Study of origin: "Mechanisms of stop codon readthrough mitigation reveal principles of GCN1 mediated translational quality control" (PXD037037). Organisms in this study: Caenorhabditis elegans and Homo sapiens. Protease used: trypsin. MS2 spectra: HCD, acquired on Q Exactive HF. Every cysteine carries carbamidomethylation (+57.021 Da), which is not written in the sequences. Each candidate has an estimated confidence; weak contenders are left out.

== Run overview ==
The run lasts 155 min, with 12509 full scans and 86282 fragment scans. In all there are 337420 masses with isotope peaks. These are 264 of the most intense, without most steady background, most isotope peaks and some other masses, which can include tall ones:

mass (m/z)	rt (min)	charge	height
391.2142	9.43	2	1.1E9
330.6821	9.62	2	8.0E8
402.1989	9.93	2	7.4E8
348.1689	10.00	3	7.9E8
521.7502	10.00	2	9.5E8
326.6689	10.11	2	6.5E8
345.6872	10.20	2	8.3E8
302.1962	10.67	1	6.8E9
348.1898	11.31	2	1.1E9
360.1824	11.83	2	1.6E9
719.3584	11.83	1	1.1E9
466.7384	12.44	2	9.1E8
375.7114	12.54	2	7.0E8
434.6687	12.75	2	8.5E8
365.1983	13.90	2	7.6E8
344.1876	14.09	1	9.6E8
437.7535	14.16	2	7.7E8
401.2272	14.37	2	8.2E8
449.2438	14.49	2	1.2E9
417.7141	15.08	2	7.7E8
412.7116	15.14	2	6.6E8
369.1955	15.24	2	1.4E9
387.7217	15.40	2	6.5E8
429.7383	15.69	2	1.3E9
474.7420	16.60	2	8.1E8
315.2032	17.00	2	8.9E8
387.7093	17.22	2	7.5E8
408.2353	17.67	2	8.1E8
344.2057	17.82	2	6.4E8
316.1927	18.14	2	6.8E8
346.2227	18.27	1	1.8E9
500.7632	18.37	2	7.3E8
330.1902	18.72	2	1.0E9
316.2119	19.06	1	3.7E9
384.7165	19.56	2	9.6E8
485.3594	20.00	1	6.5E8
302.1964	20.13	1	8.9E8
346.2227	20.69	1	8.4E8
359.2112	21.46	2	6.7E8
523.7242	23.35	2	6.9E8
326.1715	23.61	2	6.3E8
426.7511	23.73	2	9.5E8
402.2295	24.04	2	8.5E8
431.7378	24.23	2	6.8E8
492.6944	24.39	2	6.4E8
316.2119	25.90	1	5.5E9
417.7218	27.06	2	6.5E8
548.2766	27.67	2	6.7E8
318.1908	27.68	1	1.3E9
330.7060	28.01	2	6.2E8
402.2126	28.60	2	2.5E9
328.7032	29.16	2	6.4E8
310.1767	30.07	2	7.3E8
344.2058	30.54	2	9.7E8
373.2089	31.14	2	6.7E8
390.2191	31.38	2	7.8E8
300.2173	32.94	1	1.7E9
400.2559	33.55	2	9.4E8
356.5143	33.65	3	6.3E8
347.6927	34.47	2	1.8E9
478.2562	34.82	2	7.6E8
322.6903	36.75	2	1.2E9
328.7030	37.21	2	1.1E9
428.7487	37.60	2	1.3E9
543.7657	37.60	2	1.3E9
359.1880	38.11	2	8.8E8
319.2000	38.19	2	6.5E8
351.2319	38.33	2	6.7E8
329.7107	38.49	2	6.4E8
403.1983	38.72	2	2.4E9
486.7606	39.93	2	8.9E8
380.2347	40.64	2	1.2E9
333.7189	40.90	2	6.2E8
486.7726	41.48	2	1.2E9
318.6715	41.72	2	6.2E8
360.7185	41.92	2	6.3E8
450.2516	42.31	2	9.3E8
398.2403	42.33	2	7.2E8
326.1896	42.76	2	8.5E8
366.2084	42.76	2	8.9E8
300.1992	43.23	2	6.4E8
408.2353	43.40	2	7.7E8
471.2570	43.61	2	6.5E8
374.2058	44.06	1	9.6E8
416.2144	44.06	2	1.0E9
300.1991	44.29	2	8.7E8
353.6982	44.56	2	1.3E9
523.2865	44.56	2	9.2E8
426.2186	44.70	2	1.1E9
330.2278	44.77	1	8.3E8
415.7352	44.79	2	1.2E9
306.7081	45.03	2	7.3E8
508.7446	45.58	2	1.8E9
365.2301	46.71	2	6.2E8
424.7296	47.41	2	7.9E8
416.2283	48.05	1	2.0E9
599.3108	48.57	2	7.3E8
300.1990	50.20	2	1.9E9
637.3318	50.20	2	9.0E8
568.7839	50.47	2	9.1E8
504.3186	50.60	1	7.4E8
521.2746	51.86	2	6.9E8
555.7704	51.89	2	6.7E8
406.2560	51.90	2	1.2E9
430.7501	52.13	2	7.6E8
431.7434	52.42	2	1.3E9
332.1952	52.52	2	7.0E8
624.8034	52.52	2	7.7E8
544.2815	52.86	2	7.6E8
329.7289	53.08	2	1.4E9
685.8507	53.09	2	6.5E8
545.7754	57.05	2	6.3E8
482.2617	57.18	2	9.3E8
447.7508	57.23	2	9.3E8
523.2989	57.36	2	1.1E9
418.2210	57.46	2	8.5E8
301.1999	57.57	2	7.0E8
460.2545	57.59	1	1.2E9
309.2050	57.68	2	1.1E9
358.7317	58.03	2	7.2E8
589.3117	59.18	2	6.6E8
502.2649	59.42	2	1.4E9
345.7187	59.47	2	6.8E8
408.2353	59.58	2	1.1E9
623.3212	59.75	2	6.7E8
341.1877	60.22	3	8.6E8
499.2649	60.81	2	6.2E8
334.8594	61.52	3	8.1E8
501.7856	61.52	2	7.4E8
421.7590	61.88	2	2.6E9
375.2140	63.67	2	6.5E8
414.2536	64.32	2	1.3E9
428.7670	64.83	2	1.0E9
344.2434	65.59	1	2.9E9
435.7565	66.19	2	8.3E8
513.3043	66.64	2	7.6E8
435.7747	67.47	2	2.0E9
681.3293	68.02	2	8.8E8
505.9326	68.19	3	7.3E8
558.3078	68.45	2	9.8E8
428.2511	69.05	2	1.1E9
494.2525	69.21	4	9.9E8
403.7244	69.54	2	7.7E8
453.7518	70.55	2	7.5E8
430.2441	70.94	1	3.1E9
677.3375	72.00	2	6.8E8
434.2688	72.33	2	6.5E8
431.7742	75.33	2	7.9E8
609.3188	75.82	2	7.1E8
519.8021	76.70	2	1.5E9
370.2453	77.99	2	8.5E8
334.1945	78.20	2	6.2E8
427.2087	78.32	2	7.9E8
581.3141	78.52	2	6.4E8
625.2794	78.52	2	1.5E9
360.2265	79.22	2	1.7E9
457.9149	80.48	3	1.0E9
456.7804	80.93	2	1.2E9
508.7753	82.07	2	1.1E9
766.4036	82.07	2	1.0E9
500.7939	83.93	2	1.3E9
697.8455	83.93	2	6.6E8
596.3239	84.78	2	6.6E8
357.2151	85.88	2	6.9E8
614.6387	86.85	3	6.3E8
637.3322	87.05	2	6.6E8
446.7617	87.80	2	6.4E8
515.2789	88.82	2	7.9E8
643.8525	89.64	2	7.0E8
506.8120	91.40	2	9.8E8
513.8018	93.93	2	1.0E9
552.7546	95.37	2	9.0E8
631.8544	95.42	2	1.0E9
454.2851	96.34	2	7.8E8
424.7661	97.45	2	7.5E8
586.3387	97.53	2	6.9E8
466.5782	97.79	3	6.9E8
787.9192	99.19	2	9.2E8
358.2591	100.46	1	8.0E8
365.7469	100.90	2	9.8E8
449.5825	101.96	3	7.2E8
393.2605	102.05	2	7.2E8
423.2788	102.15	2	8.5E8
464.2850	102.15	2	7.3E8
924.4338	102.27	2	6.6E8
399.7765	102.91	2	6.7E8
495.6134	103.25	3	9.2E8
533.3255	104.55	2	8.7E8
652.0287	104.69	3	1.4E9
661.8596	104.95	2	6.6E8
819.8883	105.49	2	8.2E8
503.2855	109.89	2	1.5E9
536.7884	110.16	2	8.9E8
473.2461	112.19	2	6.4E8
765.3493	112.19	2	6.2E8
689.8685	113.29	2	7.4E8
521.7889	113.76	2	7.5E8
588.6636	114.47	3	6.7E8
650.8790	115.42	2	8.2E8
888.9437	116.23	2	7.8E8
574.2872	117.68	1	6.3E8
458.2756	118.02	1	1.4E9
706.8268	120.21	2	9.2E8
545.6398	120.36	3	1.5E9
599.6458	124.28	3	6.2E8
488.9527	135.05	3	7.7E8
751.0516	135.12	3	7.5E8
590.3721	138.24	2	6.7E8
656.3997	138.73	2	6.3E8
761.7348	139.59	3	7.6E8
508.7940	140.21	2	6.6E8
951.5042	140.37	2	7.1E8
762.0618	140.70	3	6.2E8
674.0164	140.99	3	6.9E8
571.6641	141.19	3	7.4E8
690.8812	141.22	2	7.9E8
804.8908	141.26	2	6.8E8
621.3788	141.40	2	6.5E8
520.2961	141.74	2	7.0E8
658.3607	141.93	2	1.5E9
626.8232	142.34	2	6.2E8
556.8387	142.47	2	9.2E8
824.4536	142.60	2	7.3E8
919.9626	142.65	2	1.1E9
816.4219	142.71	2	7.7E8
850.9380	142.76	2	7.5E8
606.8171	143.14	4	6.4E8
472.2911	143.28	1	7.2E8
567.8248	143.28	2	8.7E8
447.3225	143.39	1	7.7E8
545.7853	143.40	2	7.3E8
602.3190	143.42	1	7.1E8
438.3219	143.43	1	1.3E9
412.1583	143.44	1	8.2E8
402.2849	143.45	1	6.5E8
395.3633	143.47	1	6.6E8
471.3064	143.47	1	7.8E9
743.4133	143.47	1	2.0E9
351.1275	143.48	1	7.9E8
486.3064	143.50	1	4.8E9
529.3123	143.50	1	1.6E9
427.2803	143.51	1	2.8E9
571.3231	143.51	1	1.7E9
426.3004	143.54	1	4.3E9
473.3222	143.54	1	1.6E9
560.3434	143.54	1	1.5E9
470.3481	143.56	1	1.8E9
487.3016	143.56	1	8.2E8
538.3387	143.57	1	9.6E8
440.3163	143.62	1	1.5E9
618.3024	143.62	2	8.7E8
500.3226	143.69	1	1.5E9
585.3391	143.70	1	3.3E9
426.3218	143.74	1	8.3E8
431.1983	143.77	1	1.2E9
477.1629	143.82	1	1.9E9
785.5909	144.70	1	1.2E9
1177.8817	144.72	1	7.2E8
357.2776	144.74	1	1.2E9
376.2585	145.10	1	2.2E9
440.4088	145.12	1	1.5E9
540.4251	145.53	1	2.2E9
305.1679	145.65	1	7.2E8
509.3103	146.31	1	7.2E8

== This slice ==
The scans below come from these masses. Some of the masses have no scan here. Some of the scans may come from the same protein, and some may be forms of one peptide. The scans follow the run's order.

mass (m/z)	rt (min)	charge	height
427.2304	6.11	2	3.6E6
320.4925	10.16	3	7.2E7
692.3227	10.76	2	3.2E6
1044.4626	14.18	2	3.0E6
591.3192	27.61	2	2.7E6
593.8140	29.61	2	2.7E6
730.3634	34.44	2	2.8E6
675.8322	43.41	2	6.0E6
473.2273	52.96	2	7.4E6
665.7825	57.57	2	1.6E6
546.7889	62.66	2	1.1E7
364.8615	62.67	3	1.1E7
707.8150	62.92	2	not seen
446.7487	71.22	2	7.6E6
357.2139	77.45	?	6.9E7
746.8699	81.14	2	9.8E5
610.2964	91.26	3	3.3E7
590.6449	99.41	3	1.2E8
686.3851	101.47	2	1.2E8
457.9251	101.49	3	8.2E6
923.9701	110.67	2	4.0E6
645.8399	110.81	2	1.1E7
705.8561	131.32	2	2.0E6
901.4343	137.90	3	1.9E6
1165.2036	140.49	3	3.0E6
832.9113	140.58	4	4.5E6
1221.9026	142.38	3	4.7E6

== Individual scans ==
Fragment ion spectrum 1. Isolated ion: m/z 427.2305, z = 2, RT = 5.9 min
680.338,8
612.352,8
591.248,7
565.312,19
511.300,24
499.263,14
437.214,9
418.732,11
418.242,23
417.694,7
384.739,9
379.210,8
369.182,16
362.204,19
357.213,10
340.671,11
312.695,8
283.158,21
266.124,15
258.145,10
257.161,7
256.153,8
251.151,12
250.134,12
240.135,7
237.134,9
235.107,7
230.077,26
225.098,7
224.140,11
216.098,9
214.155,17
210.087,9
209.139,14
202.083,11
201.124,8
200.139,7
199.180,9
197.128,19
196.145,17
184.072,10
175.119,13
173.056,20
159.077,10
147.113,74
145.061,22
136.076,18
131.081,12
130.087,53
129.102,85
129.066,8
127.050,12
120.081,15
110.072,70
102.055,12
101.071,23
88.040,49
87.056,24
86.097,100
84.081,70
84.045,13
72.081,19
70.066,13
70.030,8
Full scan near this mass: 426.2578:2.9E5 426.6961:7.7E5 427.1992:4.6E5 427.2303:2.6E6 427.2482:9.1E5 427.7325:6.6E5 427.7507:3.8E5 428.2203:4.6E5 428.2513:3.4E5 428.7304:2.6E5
Peaks accounted for:
* 72.081 = Imm-V
* 84.045 = Imm-Q-NH3
* 84.081 = Imm-K-NH3
* 86.097 = Imm-L/I
* 87.056 = a1
* 88.040 = Imm-D
* 101.071 = Imm-Q
* 110.072 = Imm-H
* 129.102 = y1-H2O
* 130.087 = y1-NH3
* 147.113 = y1
* 202.083 = a2
* 230.077 = b2
* 256.153 = y4²⁺
* 312.695 = y5²⁺
* 357.213 = y3-NH3
* 379.210 = int IHQ
* 511.300 = y4
* 591.248 = b5-NH3
Peptide matches:
1. NDIHQVK, probability 0.90

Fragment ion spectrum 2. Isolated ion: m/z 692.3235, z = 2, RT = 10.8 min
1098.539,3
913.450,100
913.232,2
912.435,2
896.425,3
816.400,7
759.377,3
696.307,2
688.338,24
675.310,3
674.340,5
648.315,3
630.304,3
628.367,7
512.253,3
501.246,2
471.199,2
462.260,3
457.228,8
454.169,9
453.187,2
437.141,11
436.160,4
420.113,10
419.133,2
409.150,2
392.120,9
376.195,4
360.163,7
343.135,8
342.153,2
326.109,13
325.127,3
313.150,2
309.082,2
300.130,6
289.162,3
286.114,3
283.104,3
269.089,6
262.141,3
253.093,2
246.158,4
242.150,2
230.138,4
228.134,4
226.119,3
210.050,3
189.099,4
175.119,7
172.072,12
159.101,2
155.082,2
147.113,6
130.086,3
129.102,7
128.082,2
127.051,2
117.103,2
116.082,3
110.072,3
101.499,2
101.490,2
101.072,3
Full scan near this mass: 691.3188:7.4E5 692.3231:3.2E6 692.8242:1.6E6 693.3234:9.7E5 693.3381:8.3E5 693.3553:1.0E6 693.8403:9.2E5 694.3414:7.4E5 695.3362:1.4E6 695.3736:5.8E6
Peaks accounted for:
* 101.072 = Imm-Q
* 155.082 = int PG
* 172.072 = b2
* 175.119 = y1
* 226.119 = int QP
* 269.089 = b3-NH3
* 286.114 = b3
* 289.162 = y3
* 300.130 = int NGQ
* 313.150 = int P(+15.99)AQ
* 325.127 = b4-H2O
* 326.109 = b4-NH3
* 343.135 = b4
* 376.195 = y4
* 453.187 = b5-H2O
* 454.169 = b5-NH3
* 457.228 = y10²⁺
* 471.199 = b5
* 512.253 = y11-H2O²⁺
* 688.338 = y7
* 696.307 = b8
* 759.377 = y8
* 816.400 = y9
* 896.425 = y10-NH3
* 913.450 = y10
* 1098.539 = y12
Peptide matches:
1. GNNGQPGAP(+15.99)AQSGGR, probability 0.70
2. other, probability 0.30

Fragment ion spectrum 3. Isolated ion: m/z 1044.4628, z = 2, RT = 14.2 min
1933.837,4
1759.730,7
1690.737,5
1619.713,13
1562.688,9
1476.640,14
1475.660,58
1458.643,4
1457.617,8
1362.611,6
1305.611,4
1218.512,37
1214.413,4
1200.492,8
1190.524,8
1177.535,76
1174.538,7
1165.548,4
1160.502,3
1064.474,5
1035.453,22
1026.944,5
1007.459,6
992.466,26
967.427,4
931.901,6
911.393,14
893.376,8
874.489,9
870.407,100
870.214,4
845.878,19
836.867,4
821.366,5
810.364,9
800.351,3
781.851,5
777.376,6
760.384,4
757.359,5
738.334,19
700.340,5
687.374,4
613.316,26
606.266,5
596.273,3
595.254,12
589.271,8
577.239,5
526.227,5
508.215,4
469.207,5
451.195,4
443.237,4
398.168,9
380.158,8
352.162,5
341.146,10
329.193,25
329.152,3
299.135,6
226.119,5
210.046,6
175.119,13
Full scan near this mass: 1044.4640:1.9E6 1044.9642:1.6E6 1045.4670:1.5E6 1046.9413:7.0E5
Peaks accounted for:
* 175.119 = y1
* 226.119 = b3
* 299.135 = int P(+15.99)GQ
* 329.193 = y3
* 341.146 = int PAGD
* 380.158 = b5-H2O
* 398.168 = b5
* 443.237 = y4
* 451.195 = b6-H2O
* 469.207 = b6
* 508.215 = b7-H2O
* 526.227 = b7
* 589.271 = y12²⁺
* 595.254 = b8-H2O
* 596.273 = y6-NH3
* 606.266 = int P(+15.99)GQP(+15.99)GH
* 700.340 = y7
* 738.334 = y15²⁺
* 757.359 = y8
* 781.851 = y16²⁺
* 810.364 = y17²⁺
* 836.867 = y18-H2O²⁺
* 845.878 = y18²⁺
* 870.407 = y9
* 893.376 = b11-H2O
* 911.393 = b11
* 931.901 = y20²⁺
* 967.427 = y21²⁺
* 1007.459 = y10
* 1035.453 = prec-H2O²⁺
* 1064.474 = y11
* 1160.502 = y12-NH3
* 1177.535 = y12
* 1190.524 = a14
* 1200.492 = b14-H2O
* 1218.512 = b14
* 1305.611 = y13
* 1362.611 = y14
* 1457.617 = b17-H2O
* 1458.643 = y15-NH3
* 1475.660 = y15
* 1562.688 = y16
* 1619.713 = y17
* 1690.737 = y18
* 1759.730 = b20
* 1933.837 = y21
Peptide matches:
1. GPAGDAGSP(+15.99)GQP(+15.99)GHP(+15.99)GSP(+15.99)GNPGR, probability 0.75
2. other, probability 0.25

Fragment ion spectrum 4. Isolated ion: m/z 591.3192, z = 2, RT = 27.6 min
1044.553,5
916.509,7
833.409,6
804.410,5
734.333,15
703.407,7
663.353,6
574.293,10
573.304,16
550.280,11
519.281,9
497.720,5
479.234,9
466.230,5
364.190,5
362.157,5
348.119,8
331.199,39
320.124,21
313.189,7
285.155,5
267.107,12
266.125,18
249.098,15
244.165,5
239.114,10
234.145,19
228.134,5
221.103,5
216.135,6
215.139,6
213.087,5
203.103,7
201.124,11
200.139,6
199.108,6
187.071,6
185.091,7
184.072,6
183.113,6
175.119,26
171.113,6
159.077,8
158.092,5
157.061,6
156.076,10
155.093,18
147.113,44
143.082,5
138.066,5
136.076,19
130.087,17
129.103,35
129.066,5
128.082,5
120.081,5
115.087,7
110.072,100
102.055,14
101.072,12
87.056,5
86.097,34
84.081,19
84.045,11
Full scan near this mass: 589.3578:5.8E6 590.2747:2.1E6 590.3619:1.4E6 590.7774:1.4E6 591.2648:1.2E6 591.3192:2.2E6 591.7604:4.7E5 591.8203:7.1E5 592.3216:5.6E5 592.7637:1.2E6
Peaks accounted for:
* 84.045 = Imm-Q-NH3
* 84.081 = Imm-K-NH3
* 86.097 = Imm-L/I
* 87.056 = Imm-N
* 101.072 = Imm-Q
* 110.072 = Imm-H
* 129.103 = y1-H2O
* 130.087 = y1-NH3
* 147.113 = y1
* 171.113 = int VA
* 183.113 = int IS-H2O
* 185.091 = int PS
* 199.108 = int TP
* 201.124 = int IS
* 216.135 = y2-H2O
* 234.145 = y2
* 249.098 = b2-NH3
* 266.125 = b2
* 285.155 = int NVA
* 313.189 = y3-H2O
* 331.199 = y3
* 362.157 = b3-H2O
* 466.230 = b9-NH3²⁺
* 479.234 = b4
* 519.281 = y5
* 550.280 = b5
* 663.353 = b6
* 703.407 = y7
* 916.509 = y9
* 1044.553 = y10
Peptide matches:
1. HQNVAISTPSK, probability 0.99

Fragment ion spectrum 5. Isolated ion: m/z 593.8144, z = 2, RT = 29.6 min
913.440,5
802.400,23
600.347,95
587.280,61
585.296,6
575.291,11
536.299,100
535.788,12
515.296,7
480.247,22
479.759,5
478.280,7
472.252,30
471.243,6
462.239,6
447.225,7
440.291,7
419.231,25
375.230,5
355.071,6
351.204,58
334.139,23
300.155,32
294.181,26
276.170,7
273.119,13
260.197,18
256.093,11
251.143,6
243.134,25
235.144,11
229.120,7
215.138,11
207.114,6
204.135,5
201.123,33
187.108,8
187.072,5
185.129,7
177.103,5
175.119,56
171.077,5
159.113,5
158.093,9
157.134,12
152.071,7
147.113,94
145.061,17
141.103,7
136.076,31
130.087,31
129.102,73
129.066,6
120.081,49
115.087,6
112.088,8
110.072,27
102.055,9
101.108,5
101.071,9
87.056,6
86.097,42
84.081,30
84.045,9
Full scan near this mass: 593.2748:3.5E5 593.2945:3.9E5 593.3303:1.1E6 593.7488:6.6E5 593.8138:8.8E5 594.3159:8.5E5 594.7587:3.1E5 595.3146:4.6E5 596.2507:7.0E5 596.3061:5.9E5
Peaks accounted for:
* 84.045 = Imm-Q-NH3
* 86.097 = Imm-L/I
* 101.071 = Imm-Q
* 112.088 = Imm-R-NH3
* 158.093 = y1-NH3
* 175.119 = y1
* 201.123 = a2
* 229.120 = b2
* 471.243 = y8-NH3²⁺
* 472.252 = b4
* 479.759 = y8²⁺
* 536.299 = y9²⁺
* 585.296 = prec-NH3²⁺
* 587.280 = b5
* 600.347 = y5
* 802.400 = y7
* 913.440 = b8
Peptide matches:
1. DLRSDPQTVR, probability 0.99

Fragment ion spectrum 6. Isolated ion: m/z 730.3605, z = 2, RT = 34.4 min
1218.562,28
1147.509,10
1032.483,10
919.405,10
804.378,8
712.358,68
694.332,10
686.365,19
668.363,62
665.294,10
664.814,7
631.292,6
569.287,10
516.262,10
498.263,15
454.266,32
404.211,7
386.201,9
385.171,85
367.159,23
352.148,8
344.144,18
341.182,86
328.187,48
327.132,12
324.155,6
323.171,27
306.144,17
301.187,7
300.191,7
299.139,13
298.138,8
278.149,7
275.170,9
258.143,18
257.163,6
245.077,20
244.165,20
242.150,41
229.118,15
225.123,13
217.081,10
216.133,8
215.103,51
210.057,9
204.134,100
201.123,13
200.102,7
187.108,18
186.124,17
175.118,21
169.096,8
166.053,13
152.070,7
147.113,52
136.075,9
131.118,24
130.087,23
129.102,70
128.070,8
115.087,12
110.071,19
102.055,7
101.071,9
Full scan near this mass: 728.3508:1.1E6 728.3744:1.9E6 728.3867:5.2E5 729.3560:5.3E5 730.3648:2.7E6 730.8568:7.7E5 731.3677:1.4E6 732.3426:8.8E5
Peaks accounted for:
* 101.071 = Imm-Q
* 102.055 = Imm-E
* 129.102 = y1-H2O
* 130.087 = y1-NH3
* 147.113 = y1
* 225.123 = b2-NH3
* 242.150 = b2
* 258.143 = y2-H2O
* 664.814 = y11-H2O²⁺
* 665.294 = y11-NH3²⁺
* 804.378 = y6
* 919.405 = y7
* 1032.483 = y8
* 1147.509 = y9
* 1218.562 = y10
Peptide matches:
1. LQADLDEERNEK, probability 0.90

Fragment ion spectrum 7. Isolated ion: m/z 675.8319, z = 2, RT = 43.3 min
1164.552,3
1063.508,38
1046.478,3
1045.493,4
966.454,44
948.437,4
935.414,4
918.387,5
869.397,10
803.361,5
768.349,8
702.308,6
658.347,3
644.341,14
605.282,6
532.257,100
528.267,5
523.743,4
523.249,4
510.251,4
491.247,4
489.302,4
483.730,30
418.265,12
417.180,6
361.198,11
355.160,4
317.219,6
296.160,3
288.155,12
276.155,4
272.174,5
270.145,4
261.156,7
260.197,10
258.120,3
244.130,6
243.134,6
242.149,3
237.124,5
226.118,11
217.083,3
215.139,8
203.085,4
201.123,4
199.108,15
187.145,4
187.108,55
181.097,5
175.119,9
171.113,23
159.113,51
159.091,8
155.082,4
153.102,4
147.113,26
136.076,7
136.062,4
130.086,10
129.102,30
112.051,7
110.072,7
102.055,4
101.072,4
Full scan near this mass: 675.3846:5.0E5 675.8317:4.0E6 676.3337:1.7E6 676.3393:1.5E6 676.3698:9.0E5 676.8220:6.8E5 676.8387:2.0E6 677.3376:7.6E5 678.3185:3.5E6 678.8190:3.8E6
Peaks accounted for:
* 102.055 = Imm-E
* 129.102 = y1-H2O
* 130.086 = y1-NH3
* 136.076 = Imm-Y
* 147.113 = y1
* 159.113 = a2
* 171.113 = int TP-CO
* 181.097 = int TP-H2O
* 187.108 = b2
* 199.108 = int TP
* 201.123 = int VT
* 244.130 = y2-NH3
* 261.156 = y2
* 270.145 = b3-H2O
* 288.155 = b3
* 296.160 = int TPP
* 483.730 = y8²⁺
* 491.247 = y4
* 523.249 = y9-H2O²⁺
* 523.743 = y9-NH3²⁺
* 532.257 = y9²⁺
* 702.308 = int PPTYNE
* 768.349 = y6
* 869.397 = y7
* 948.437 = y8-H2O
* 966.454 = y8
* 1045.493 = y9-H2O
* 1046.478 = y9-NH3
* 1063.508 = y9
* 1164.552 = y10
Peptide matches:
1. SVTPPTYNETNK, probability 0.99

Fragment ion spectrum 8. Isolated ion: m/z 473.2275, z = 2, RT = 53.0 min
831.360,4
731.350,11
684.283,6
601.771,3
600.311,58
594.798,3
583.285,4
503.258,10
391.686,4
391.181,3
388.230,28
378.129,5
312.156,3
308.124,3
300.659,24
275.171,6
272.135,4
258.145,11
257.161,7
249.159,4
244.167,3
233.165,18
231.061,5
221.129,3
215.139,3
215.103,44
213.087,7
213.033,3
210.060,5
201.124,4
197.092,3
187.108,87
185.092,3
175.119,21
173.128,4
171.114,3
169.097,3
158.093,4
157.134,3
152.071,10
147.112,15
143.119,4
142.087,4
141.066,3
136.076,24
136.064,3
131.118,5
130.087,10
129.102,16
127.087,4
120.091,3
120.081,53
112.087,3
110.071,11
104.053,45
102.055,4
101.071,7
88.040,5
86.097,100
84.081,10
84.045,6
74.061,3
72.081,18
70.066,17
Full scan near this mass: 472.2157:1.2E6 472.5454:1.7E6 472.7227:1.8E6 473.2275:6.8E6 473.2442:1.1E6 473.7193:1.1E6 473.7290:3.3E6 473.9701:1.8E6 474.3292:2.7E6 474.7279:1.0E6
Peaks accounted for:
* 70.066 = Imm-P
* 72.081 = Imm-V
* 88.040 = a1
* 104.053 = Imm-M
* 112.087 = Imm-R-NH3
* 158.093 = y1-NH3
* 175.119 = y1
* 185.092 = int PD-CO
* 187.108 = a2
* 197.092 = b2-H2O
* 213.087 = int PD
* 215.103 = b2
* 272.135 = y2-NH3
* 300.659 = y5²⁺
* 312.156 = int PDV
* 388.230 = y3
* 503.258 = y4
* 583.285 = y5-NH3
* 600.311 = y5
* 731.350 = y6
Peptide matches:
1. DVMPDVNR, probability 0.99

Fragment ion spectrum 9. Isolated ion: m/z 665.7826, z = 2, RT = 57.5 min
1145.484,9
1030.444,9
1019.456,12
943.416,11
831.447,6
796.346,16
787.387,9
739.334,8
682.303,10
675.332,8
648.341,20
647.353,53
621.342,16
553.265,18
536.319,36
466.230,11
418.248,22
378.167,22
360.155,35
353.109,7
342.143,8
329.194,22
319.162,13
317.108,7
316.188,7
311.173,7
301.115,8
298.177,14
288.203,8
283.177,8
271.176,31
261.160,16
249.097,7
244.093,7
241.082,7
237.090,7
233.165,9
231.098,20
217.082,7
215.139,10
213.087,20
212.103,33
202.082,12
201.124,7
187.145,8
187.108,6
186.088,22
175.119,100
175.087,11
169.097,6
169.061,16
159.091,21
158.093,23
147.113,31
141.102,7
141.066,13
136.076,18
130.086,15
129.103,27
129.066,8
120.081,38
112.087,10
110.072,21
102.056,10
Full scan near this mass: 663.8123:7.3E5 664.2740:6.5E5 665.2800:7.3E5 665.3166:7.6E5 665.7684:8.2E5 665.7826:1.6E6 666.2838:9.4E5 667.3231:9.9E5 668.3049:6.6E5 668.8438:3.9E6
Peaks accounted for:
* 102.056 = Imm-E
* 120.081 = Imm-F
* 129.103 = y1-H2O
* 130.086 = y1-NH3
* 147.113 = y1
* 158.093 = a2
* 169.061 = b2-NH3
* 186.088 = b2
* 301.115 = b3
* 317.108 = int NDS
* 319.162 = y3
* 466.230 = y4
* 553.265 = y5
* 682.303 = y6
* 796.346 = y7
* 943.416 = y8
* 1030.444 = y9
* 1145.484 = y10
Peptide matches:
1. ANDSFNESFGDK, probability 0.99

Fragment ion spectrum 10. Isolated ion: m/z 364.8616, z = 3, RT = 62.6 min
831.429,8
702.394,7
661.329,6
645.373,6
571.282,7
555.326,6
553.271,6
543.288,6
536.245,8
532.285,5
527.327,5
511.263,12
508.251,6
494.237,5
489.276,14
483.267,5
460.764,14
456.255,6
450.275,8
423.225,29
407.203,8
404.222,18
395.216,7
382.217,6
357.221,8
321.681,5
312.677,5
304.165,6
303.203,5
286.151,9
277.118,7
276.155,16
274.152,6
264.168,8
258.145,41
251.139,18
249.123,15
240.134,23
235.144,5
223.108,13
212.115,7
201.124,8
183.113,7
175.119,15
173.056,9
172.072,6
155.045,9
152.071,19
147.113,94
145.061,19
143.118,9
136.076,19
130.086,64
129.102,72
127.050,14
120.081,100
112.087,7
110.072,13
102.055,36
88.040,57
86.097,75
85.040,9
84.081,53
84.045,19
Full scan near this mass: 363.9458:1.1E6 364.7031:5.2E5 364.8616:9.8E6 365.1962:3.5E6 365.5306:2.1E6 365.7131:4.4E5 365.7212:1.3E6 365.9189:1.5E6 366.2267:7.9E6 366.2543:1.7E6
Peaks accounted for:
* 84.045 = Imm-E-H2O
* 84.081 = Imm-K-NH3
* 86.097 = Imm-L/I
* 88.040 = a1
* 102.055 = Imm-E
* 112.087 = Imm-R-NH3
* 120.081 = Imm-F
* 129.102 = y1-H2O
* 130.086 = y1-NH3
* 145.061 = a2
* 147.113 = y1
* 155.045 = b2-H2O
* 173.056 = b2
* 212.115 = y3²⁺
* 249.123 = int FE-CO
* 258.145 = a3
* 276.155 = y2
* 277.118 = int FE
* 286.151 = int RE
* 395.216 = y6-H2O²⁺
* 404.222 = y6²⁺
* 423.225 = y3
* 456.255 = int GIRE
* 460.764 = y7²⁺
* 489.276 = y8²⁺
* 532.285 = int REVF
* 543.288 = a5
* 553.271 = b5-H2O
* 571.282 = b5
Peptide matches:
1. DGIREVFEK, probability 0.99

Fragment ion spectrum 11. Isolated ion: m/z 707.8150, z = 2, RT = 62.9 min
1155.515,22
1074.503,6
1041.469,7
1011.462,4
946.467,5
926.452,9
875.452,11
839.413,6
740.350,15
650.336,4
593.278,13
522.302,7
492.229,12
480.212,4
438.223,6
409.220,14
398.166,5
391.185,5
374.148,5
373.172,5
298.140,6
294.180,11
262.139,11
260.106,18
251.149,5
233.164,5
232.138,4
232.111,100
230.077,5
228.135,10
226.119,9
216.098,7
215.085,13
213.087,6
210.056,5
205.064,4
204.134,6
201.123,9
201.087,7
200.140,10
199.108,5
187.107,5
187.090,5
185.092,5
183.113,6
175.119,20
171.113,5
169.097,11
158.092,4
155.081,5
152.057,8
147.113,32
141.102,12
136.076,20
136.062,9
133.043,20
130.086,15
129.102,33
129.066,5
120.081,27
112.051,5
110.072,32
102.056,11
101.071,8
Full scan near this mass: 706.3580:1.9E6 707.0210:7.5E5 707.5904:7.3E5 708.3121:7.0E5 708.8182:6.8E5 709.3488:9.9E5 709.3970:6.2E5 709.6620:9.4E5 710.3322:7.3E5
Peaks accounted for:
* 102.056 = Imm-E
* 120.081 = Imm-F
* 129.102 = y1-H2O
* 130.086 = y1-NH3
* 133.043 = a1
* 147.113 = y1
* 169.097 = int SV-H2O
* 187.107 = int SV
* 230.077 = int ND
* 232.111 = a2
* 260.106 = b2
* 262.139 = y2
* 373.172 = y3-H2O
* 374.148 = b3
* 391.185 = y3
* 492.229 = y4
* 593.278 = y5
* 740.350 = y6
* 839.413 = y7
* 926.452 = y8
* 1041.469 = y9
* 1155.515 = y10
Peptide matches:
1. CVNDSVFTTEDK, probability 0.99

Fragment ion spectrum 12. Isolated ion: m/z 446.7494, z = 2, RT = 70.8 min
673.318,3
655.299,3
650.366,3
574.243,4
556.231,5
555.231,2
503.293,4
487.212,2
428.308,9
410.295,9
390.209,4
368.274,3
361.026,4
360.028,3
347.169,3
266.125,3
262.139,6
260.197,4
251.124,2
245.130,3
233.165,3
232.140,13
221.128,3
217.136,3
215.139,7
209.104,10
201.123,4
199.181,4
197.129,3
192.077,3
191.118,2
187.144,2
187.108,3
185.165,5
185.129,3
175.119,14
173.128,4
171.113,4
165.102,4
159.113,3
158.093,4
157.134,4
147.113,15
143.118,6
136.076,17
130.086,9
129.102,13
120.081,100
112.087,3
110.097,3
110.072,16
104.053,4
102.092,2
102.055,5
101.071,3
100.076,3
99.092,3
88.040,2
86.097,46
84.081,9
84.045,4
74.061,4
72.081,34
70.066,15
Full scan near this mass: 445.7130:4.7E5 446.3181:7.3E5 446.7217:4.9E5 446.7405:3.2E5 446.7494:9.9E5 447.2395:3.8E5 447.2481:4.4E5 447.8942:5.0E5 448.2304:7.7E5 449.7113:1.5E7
Peaks accounted for:
* 84.045 = Imm-E-H2O
* 86.097 = Imm-L/I
* 101.071 = Imm-Q
* 102.055 = a1
* 112.087 = Imm-R-NH3
* 120.081 = Imm-F
* 158.093 = y1-NH3
* 175.119 = y1
* 215.139 = a2
* 390.209 = b3
* 503.293 = b4
* 650.366 = y5
Peptide matches:
1. ELFLQSR, probability 0.85
2. other, probability 0.15

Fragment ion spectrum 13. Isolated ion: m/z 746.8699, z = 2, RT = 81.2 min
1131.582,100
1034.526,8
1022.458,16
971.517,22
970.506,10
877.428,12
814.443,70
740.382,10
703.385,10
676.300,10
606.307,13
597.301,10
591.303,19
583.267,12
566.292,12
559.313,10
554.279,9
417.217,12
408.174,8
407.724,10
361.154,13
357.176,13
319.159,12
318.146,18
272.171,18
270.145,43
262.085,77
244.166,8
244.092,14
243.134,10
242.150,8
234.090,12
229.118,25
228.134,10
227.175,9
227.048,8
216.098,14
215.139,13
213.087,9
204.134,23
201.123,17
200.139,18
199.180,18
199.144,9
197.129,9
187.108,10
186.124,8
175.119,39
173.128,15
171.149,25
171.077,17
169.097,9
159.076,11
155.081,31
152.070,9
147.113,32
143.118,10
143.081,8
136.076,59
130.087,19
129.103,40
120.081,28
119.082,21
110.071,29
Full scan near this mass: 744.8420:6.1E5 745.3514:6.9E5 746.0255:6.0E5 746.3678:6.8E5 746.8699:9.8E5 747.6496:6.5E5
Peaks accounted for:
* 136.076 = Imm-Y
* 175.119 = y1
* 234.090 = a2
* 262.085 = b2
* 318.146 = int PGY
* 361.154 = b3
* 407.724 = y8²⁺
* 566.292 = y11²⁺
* 814.443 = y8
* 1034.526 = y10
* 1131.582 = y11
Peptide matches:
1. TCVPGYPSAPSSIR selected as M+1, probability 0.90

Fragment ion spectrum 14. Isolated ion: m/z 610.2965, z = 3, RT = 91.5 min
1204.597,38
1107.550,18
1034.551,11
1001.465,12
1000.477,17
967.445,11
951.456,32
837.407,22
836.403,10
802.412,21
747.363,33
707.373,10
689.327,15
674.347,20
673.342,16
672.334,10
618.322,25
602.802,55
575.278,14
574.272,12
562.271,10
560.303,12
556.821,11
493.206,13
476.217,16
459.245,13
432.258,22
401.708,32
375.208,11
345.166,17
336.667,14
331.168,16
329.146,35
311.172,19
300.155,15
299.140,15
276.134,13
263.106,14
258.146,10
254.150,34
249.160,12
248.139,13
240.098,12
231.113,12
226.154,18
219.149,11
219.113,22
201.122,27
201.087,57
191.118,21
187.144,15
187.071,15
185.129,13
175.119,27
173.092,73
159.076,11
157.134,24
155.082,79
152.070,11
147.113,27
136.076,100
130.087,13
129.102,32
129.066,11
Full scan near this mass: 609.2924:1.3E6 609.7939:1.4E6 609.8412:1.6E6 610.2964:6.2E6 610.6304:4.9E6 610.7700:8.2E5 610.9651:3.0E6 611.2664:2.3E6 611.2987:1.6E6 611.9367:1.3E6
Peaks accounted for: none
Peptide matches: unassigned

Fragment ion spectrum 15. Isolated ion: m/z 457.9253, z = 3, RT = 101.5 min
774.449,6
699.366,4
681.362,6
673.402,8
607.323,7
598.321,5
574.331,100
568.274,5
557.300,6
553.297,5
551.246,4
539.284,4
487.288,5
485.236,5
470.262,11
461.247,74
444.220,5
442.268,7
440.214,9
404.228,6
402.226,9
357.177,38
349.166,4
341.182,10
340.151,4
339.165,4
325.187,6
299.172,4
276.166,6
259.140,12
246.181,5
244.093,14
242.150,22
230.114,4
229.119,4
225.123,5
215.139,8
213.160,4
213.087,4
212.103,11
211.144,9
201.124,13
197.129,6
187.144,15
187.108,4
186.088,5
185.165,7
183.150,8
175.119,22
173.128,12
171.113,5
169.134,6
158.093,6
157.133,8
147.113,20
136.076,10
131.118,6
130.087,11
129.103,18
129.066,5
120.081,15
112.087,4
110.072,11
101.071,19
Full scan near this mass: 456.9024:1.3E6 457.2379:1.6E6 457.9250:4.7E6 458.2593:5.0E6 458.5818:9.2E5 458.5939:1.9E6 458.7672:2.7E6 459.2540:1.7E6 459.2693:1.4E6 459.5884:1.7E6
Peaks accounted for:
* 101.071 = Imm-Q
* 112.087 = Imm-R-NH3
* 158.093 = y1-NH3
* 171.113 = int LG
* 173.128 = int TV-CO
* 175.119 = y1
* 185.165 = int VL-CO
* 186.088 = int GQ
* 201.124 = int TV
* 212.103 = int QT-H2O
* 213.160 = int VL
* 225.123 = b2-NH3
* 229.119 = int DL
* 230.114 = int QT
* 242.150 = b2
* 244.093 = int QD
* 259.140 = y2-NH3
* 276.166 = y2
* 299.172 = int LGQ
* 339.165 = b3-H2O
* 340.151 = b3-NH3
* 357.177 = b3
* 404.228 = y3
* 442.268 = a4
* 444.220 = y4-NH3
* 461.247 = y4
* 470.262 = b4
* 485.236 = int QDLQ
* 557.300 = y5-NH3
* 574.331 = y5
* 598.321 = b5
* 673.402 = y6
* 681.362 = b6-H2O
* 699.366 = b6
* 774.449 = y7
Peptide matches:
1. IQDLQTVLGQTR, probability 0.99

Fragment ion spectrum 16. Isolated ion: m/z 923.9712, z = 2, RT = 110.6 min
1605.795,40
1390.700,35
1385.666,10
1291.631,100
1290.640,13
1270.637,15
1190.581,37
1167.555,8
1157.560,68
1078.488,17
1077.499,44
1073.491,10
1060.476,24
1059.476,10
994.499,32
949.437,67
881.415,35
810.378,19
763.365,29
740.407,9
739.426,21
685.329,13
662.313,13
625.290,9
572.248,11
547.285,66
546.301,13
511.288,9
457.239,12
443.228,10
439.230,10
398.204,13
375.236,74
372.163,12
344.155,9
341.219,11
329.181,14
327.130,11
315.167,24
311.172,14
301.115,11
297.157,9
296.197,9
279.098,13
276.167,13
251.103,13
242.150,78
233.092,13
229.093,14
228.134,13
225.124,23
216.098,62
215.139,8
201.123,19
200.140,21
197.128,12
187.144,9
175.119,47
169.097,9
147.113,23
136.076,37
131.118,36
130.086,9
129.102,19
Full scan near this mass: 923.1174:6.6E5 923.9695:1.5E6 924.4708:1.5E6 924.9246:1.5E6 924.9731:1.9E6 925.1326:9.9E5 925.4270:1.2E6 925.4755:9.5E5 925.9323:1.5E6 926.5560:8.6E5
Peaks accounted for: none
Peptide matches: unidentified

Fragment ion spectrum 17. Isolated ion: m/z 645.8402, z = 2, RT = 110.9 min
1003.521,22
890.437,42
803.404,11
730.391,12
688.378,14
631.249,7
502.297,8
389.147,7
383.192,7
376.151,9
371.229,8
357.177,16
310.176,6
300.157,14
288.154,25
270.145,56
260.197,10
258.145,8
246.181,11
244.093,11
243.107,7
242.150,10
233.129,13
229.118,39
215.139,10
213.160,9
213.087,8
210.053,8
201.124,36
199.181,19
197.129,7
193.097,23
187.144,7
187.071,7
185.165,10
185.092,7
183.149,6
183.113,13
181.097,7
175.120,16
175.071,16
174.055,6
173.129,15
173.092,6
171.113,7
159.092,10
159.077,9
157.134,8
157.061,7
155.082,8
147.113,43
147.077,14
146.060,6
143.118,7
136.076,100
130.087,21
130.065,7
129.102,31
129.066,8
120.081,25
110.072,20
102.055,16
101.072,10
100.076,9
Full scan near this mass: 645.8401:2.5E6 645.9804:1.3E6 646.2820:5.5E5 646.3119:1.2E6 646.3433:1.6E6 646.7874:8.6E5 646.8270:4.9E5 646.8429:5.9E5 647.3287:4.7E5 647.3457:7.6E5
Peaks accounted for:
* 101.072 = Imm-Q
* 129.102 = y1-H2O
* 130.087 = y1-NH3
* 147.077 = a2
* 147.113 = y1
* 157.061 = b2-H2O
* 159.092 = Imm-W
* 175.071 = b2
* 260.197 = y2
* 270.145 = b3-H2O
* 288.154 = b3
* 371.229 = y3-NH3
* 389.147 = int SDW
* 502.297 = y4
* 688.378 = y5
* 803.404 = y6
* 890.437 = y7
* 1003.521 = y8
Peptide matches:
1. SSIISDWNQIK, probability 0.99

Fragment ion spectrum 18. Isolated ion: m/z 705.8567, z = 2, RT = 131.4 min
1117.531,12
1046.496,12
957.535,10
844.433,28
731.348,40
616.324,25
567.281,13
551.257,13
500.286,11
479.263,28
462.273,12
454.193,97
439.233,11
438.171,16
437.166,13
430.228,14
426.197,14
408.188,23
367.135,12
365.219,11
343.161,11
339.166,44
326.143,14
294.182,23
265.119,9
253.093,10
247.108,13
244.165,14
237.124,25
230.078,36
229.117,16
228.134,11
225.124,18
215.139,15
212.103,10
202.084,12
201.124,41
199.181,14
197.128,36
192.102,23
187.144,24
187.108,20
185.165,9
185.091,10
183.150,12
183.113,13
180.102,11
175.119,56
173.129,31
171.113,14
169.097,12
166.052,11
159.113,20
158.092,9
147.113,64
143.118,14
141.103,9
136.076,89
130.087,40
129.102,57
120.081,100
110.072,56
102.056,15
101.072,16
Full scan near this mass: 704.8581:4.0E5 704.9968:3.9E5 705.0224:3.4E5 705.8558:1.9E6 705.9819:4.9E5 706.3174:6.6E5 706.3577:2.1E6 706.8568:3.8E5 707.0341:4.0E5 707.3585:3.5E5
Peaks accounted for:
* 101.072 = Imm-Q
* 110.072 = Imm-H
* 120.081 = Imm-F
* 129.102 = y1-H2O
* 130.087 = y1-NH3
* 147.113 = y1
* 197.128 = a2
* 201.124 = int DL-CO
* 202.084 = int ND-CO
* 225.124 = b2
* 228.134 = int LN
* 229.117 = int DL
* 230.078 = int ND
* 253.093 = int DH
* 294.182 = y2
* 339.166 = b3
* 343.161 = int LND
* 365.219 = y3
* 367.135 = int DHN
* 426.197 = a4
* 437.166 = b4-NH3
* 454.193 = b4
* 479.263 = y4
* 567.281 = b5
* 616.324 = y5
* 731.348 = y6
* 844.433 = y7
* 1046.496 = b9
* 1117.531 = b10
Peptide matches:
1. (-17.03)-QLNDLIDHNAFK, probability 0.99

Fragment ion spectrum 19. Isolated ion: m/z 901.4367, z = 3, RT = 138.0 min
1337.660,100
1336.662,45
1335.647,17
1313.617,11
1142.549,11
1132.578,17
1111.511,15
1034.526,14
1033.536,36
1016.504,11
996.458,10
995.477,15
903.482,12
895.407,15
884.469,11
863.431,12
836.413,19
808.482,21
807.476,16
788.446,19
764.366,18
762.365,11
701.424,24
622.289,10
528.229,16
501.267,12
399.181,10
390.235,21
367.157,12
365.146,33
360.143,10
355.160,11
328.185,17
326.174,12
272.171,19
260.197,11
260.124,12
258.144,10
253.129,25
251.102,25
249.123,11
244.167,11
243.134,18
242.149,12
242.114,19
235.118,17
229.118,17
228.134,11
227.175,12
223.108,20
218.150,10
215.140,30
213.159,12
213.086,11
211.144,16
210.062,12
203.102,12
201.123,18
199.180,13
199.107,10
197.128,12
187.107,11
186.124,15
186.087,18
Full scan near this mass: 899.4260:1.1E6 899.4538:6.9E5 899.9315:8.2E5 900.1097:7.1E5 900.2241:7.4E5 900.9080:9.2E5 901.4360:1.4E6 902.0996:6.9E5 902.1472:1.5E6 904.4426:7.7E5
Peaks accounted for:
* 187.107 = y4-NH3²⁺
* 201.123 = y2-NH3
* 215.140 = a2
* 218.150 = y2
* 243.134 = b2
* 326.174 = b3-H2O
* 360.143 = int TEE
* 390.235 = y4
* 528.229 = int PATEE
* 701.424 = y7
* 762.365 = b7-H2O
* 788.446 = y8
* 895.407 = b8
* 1016.504 = y10-NH3
* 1033.536 = y10
Peptide matches:
1. LETTATYDPATEEFVMNSPTITAAK selected as M+1, probability 0.75
2. LETTATYDPATEEFVMN(+0.98)SPTITAAK, probability 0.15

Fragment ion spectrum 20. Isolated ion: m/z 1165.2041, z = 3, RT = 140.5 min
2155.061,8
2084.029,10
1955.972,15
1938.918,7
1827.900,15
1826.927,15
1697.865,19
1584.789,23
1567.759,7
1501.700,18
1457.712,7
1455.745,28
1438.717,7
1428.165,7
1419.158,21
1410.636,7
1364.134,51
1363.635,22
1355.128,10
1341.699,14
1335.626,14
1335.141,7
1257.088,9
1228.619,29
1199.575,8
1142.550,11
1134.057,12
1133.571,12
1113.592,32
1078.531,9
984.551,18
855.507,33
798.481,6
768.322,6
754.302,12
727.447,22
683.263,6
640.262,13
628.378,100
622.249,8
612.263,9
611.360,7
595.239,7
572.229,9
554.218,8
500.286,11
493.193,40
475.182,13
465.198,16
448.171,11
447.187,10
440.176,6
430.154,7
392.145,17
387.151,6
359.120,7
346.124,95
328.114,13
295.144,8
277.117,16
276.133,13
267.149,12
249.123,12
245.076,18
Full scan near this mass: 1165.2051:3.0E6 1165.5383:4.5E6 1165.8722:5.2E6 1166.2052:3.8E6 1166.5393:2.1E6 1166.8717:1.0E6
Peaks accounted for:
* 245.076 = int DE
* 249.123 = int EF-CO
* 267.149 = int FF-CO
* 276.133 = int FQ
* 277.117 = int EF
* 295.144 = int FF
* 328.114 = b3-H2O
* 346.124 = b3
* 359.120 = int DDQ
* 387.151 = int QEE
* 392.145 = int DEF
* 465.198 = a4
* 475.182 = b4-H2O
* 493.193 = b4
* 612.263 = a5
* 622.249 = b5-H2O
* 628.378 = y5
* 640.262 = b5
* 727.447 = y6
* 768.322 = b6
* 798.481 = y7
* 855.507 = y8
* 984.551 = y9
* 1113.592 = y10
* 1199.575 = y21²⁺
* 1228.619 = y11
* 1257.088 = y22²⁺
* 1335.141 = y24²⁺
* 1341.699 = y12
* 1355.128 = y25-NH3²⁺
* 1363.635 = y25²⁺
* 1364.134 = y25²⁺ iso1
* 1419.158 = y26-NH3²⁺
* 1438.717 = y13-NH3
* 1455.745 = y13
* 1567.759 = y14-NH3
* 1584.789 = y14
* 1697.865 = y15
* 1826.927 = y16
* 1938.918 = y17-NH3
* 1955.972 = y17
* 2084.029 = y18
* 2155.061 = y19
Peptide matches:
1. TDEFFQGGVDDQAQEELENLDEEGAVPRVEK, probability 0.99

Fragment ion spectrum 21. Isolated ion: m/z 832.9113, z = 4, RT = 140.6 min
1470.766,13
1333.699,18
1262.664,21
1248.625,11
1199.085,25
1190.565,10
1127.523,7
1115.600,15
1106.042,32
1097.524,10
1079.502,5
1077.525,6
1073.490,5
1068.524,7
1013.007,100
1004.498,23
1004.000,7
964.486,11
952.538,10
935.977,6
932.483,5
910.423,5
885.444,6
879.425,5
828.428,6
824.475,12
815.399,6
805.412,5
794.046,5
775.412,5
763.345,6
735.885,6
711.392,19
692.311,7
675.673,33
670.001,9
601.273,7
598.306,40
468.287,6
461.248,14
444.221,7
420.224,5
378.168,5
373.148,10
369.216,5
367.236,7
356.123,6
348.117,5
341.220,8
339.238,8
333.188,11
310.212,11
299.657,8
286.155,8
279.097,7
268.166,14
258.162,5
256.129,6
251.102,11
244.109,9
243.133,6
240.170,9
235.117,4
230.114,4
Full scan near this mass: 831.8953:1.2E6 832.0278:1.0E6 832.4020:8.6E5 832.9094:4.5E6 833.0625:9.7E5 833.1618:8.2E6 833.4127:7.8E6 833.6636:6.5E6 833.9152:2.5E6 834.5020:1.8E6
Peaks accounted for:
* 244.109 = int WG
* 251.102 = int YS
* 256.129 = int TGP
* 258.162 = int VW-CO
* 268.166 = int GPI
* 279.097 = int DY
* 286.155 = int VW
* 299.657 = y5²⁺
* 310.212 = int PIV
* 333.188 = y3
* 367.236 = int GPIV
* 369.216 = int TGPI
* 378.168 = b3
* 444.221 = y4-NH3
* 461.248 = y4
* 598.306 = y5
* 675.673 = y18³⁺
* 711.392 = y6
* 735.885 = y12²⁺
* 815.399 = b8-H2O
* 824.475 = y7
* 828.428 = y14²⁺
* 885.444 = y15²⁺
* 932.483 = b9
* 935.977 = y16²⁺
* 952.538 = y8
* 964.486 = y17²⁺
* 1004.000 = y18-H2O²⁺
* 1004.498 = y18-NH3²⁺
* 1013.007 = y18²⁺
* 1068.524 = y19-H2O²⁺
* 1077.525 = y19²⁺
* 1097.524 = y20-NH3²⁺
* 1106.042 = y20²⁺
* 1115.600 = y9
* 1190.565 = y21-NH3²⁺
* 1199.085 = y21²⁺
* 1248.625 = y22²⁺
* 1262.664 = y10
* 1333.699 = y11
* 1470.766 = y12
Peptide matches:
1. VDYSTGPIVWGEPGTNGQHAFYQLIHQGTR, probability 0.99

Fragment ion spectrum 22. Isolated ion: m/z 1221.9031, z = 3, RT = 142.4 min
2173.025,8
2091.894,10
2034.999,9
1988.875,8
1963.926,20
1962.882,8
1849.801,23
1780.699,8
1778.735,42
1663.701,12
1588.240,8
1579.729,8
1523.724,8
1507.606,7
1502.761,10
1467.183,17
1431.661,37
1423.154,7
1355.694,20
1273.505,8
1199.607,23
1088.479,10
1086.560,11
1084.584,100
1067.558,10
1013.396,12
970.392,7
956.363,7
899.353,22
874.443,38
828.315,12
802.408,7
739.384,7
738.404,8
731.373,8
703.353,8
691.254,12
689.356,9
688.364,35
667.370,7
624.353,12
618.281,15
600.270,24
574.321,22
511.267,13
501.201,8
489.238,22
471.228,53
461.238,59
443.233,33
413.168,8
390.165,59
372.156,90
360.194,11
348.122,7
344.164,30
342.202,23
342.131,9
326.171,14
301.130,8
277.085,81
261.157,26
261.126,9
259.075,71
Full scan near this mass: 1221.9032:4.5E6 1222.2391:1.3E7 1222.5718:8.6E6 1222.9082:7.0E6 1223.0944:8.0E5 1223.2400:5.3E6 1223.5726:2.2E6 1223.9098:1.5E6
Peaks accounted for:
* 259.075 = b2-H2O
* 261.126 = int M(+15.99)L
* 261.157 = y2
* 277.085 = b2
* 301.130 = int WN
* 326.171 = b3-CH4SO
* 342.131 = int PED
* 342.202 = int LVE
* 360.194 = int M(+15.99)LV
* 372.156 = b3-H2O
* 390.165 = b3
* 413.168 = int APED
* 443.233 = y4-H2O
* 461.238 = y4
* 471.228 = b4-H2O
* 489.238 = b4
* 511.267 = int PIWN
* 574.321 = y5
* 600.270 = b5-H2O
* 618.281 = b5
* 624.353 = int PIWNI
* 667.370 = b6-CH4SO
* 688.364 = y6
* 691.254 = int PEDAYD
* 731.373 = b6
* 738.404 = b7-CH4SO
* 802.408 = b7
* 874.443 = y7
* 1067.558 = y9-NH3
* 1084.584 = y9
* 1199.607 = y10
* 1355.694 = y12
* 1423.154 = y26-NH3²⁺
* 1431.661 = y26²⁺
* 1467.183 = y27²⁺
* 1502.761 = y13
* 1523.724 = y28²⁺
* 1579.729 = y29-NH3²⁺
* 1588.240 = y29²⁺
* 2034.999 = y19
Peptide matches:
1. EM(+15.99)LVELAPEDAYDHAGGPYSFGVDPIWNIAENK, probability 0.99

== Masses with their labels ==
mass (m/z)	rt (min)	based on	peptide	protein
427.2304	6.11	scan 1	NDIHQVK	sec-24.2
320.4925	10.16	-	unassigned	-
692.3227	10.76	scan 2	GNNGQPGAP(+15.99)AQSGGR (uncertain)	col-143, if the peptide is right
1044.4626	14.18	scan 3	GPAGDAGSP(+15.99)GQP(+15.99)GHP(+15.99)GSP(+15.99)GNPGR (uncertain)	col-143, if the peptide is right
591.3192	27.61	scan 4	HQNVAISTPSK	Telomere_reg-2 domain-containing protein (O01756)
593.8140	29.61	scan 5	DLRSDPQTVR	rho-1
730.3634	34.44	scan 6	LQADLDEERNEK	lin-5
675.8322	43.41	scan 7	SVTPPTYNETNK	vha-5
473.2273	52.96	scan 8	DVMPDVNR	gpi-1
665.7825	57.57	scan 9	ANDSFNESFGDK	Telomere_reg-2 domain-containing protein (O01756)
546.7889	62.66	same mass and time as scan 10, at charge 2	DGIREVFEK	rho-1
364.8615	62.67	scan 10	DGIREVFEK	rho-1
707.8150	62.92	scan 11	CVNDSVFTTEDK	hcf-1
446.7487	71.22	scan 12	ELFLQSR	lin-5
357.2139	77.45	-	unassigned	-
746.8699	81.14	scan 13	TCVPGYPSAPSSIR selected as M+1	hcf-1
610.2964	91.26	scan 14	unassigned	-
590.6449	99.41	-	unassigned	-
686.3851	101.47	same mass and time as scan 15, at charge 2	IQDLQTVLGQTR	vha-5
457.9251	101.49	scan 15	IQDLQTVLGQTR	vha-5
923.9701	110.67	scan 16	unassigned	-
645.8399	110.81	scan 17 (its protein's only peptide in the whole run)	SSIISDWNQIK	CUB_2 domain-containing protein (Q9XWE2) (rests on one peptide)
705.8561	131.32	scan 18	(-17.03)-QLNDLIDHNAFK	hcf-1
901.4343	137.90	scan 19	LETTATYDPATEEFVMNSPTITAAK selected as M+1 (uncertain)	acox-1.6
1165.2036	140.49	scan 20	TDEFFQGGVDDQAQEELENLDEEGAVPRVEK	vha-5
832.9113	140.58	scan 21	VDYSTGPIVWGEPGTNGQHAFYQLIHQGTR	gpi-1
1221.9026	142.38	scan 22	EM(+15.99)LVELAPEDAYDHAGGPYSFGVDPIWNIAENK	vha-5

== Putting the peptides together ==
- Scans 4 and 9: 2 peptides of Telomere_reg-2 domain-containing protein (CELE_F55A12.5, O01756). These scans cover residues 20-31 and 557-567 of its 835 residues.
- Scans 5 and 10: 2 peptides of Ras-like GTP-binding protein rhoA (rho-1, Q22038). These scans cover residues 120-129 and 165-173 of its 192 residues.
- Scans 6 and 12: 2 peptides of Spindle apparatus protein lin-5 (lin-5, P45970). These scans cover residues 469-480 and 604-610 of its 821 residues.
- Scans 7, 15, 20 and 22: 4 peptides of V-type proton ATPase 116 kDa subunit a 2 (vha-5, G5EEK9). These scans cover residues 137-167, 268-279, 361-372 and 503-535 of its 873 residues.
- Scans 8 and 21: 2 peptides of Glucose-6-phosphate isomerase (gpi-1, Q7K707). These scans cover residues 151-158 and 404-433 of its 586 residues.
- Scans 11, 13 and 18: 3 peptides of Host cell factor homolog hcf-1 (hcf-1, G5EC23). These scans cover residues 580-603 and 635-648 of its 782 residues.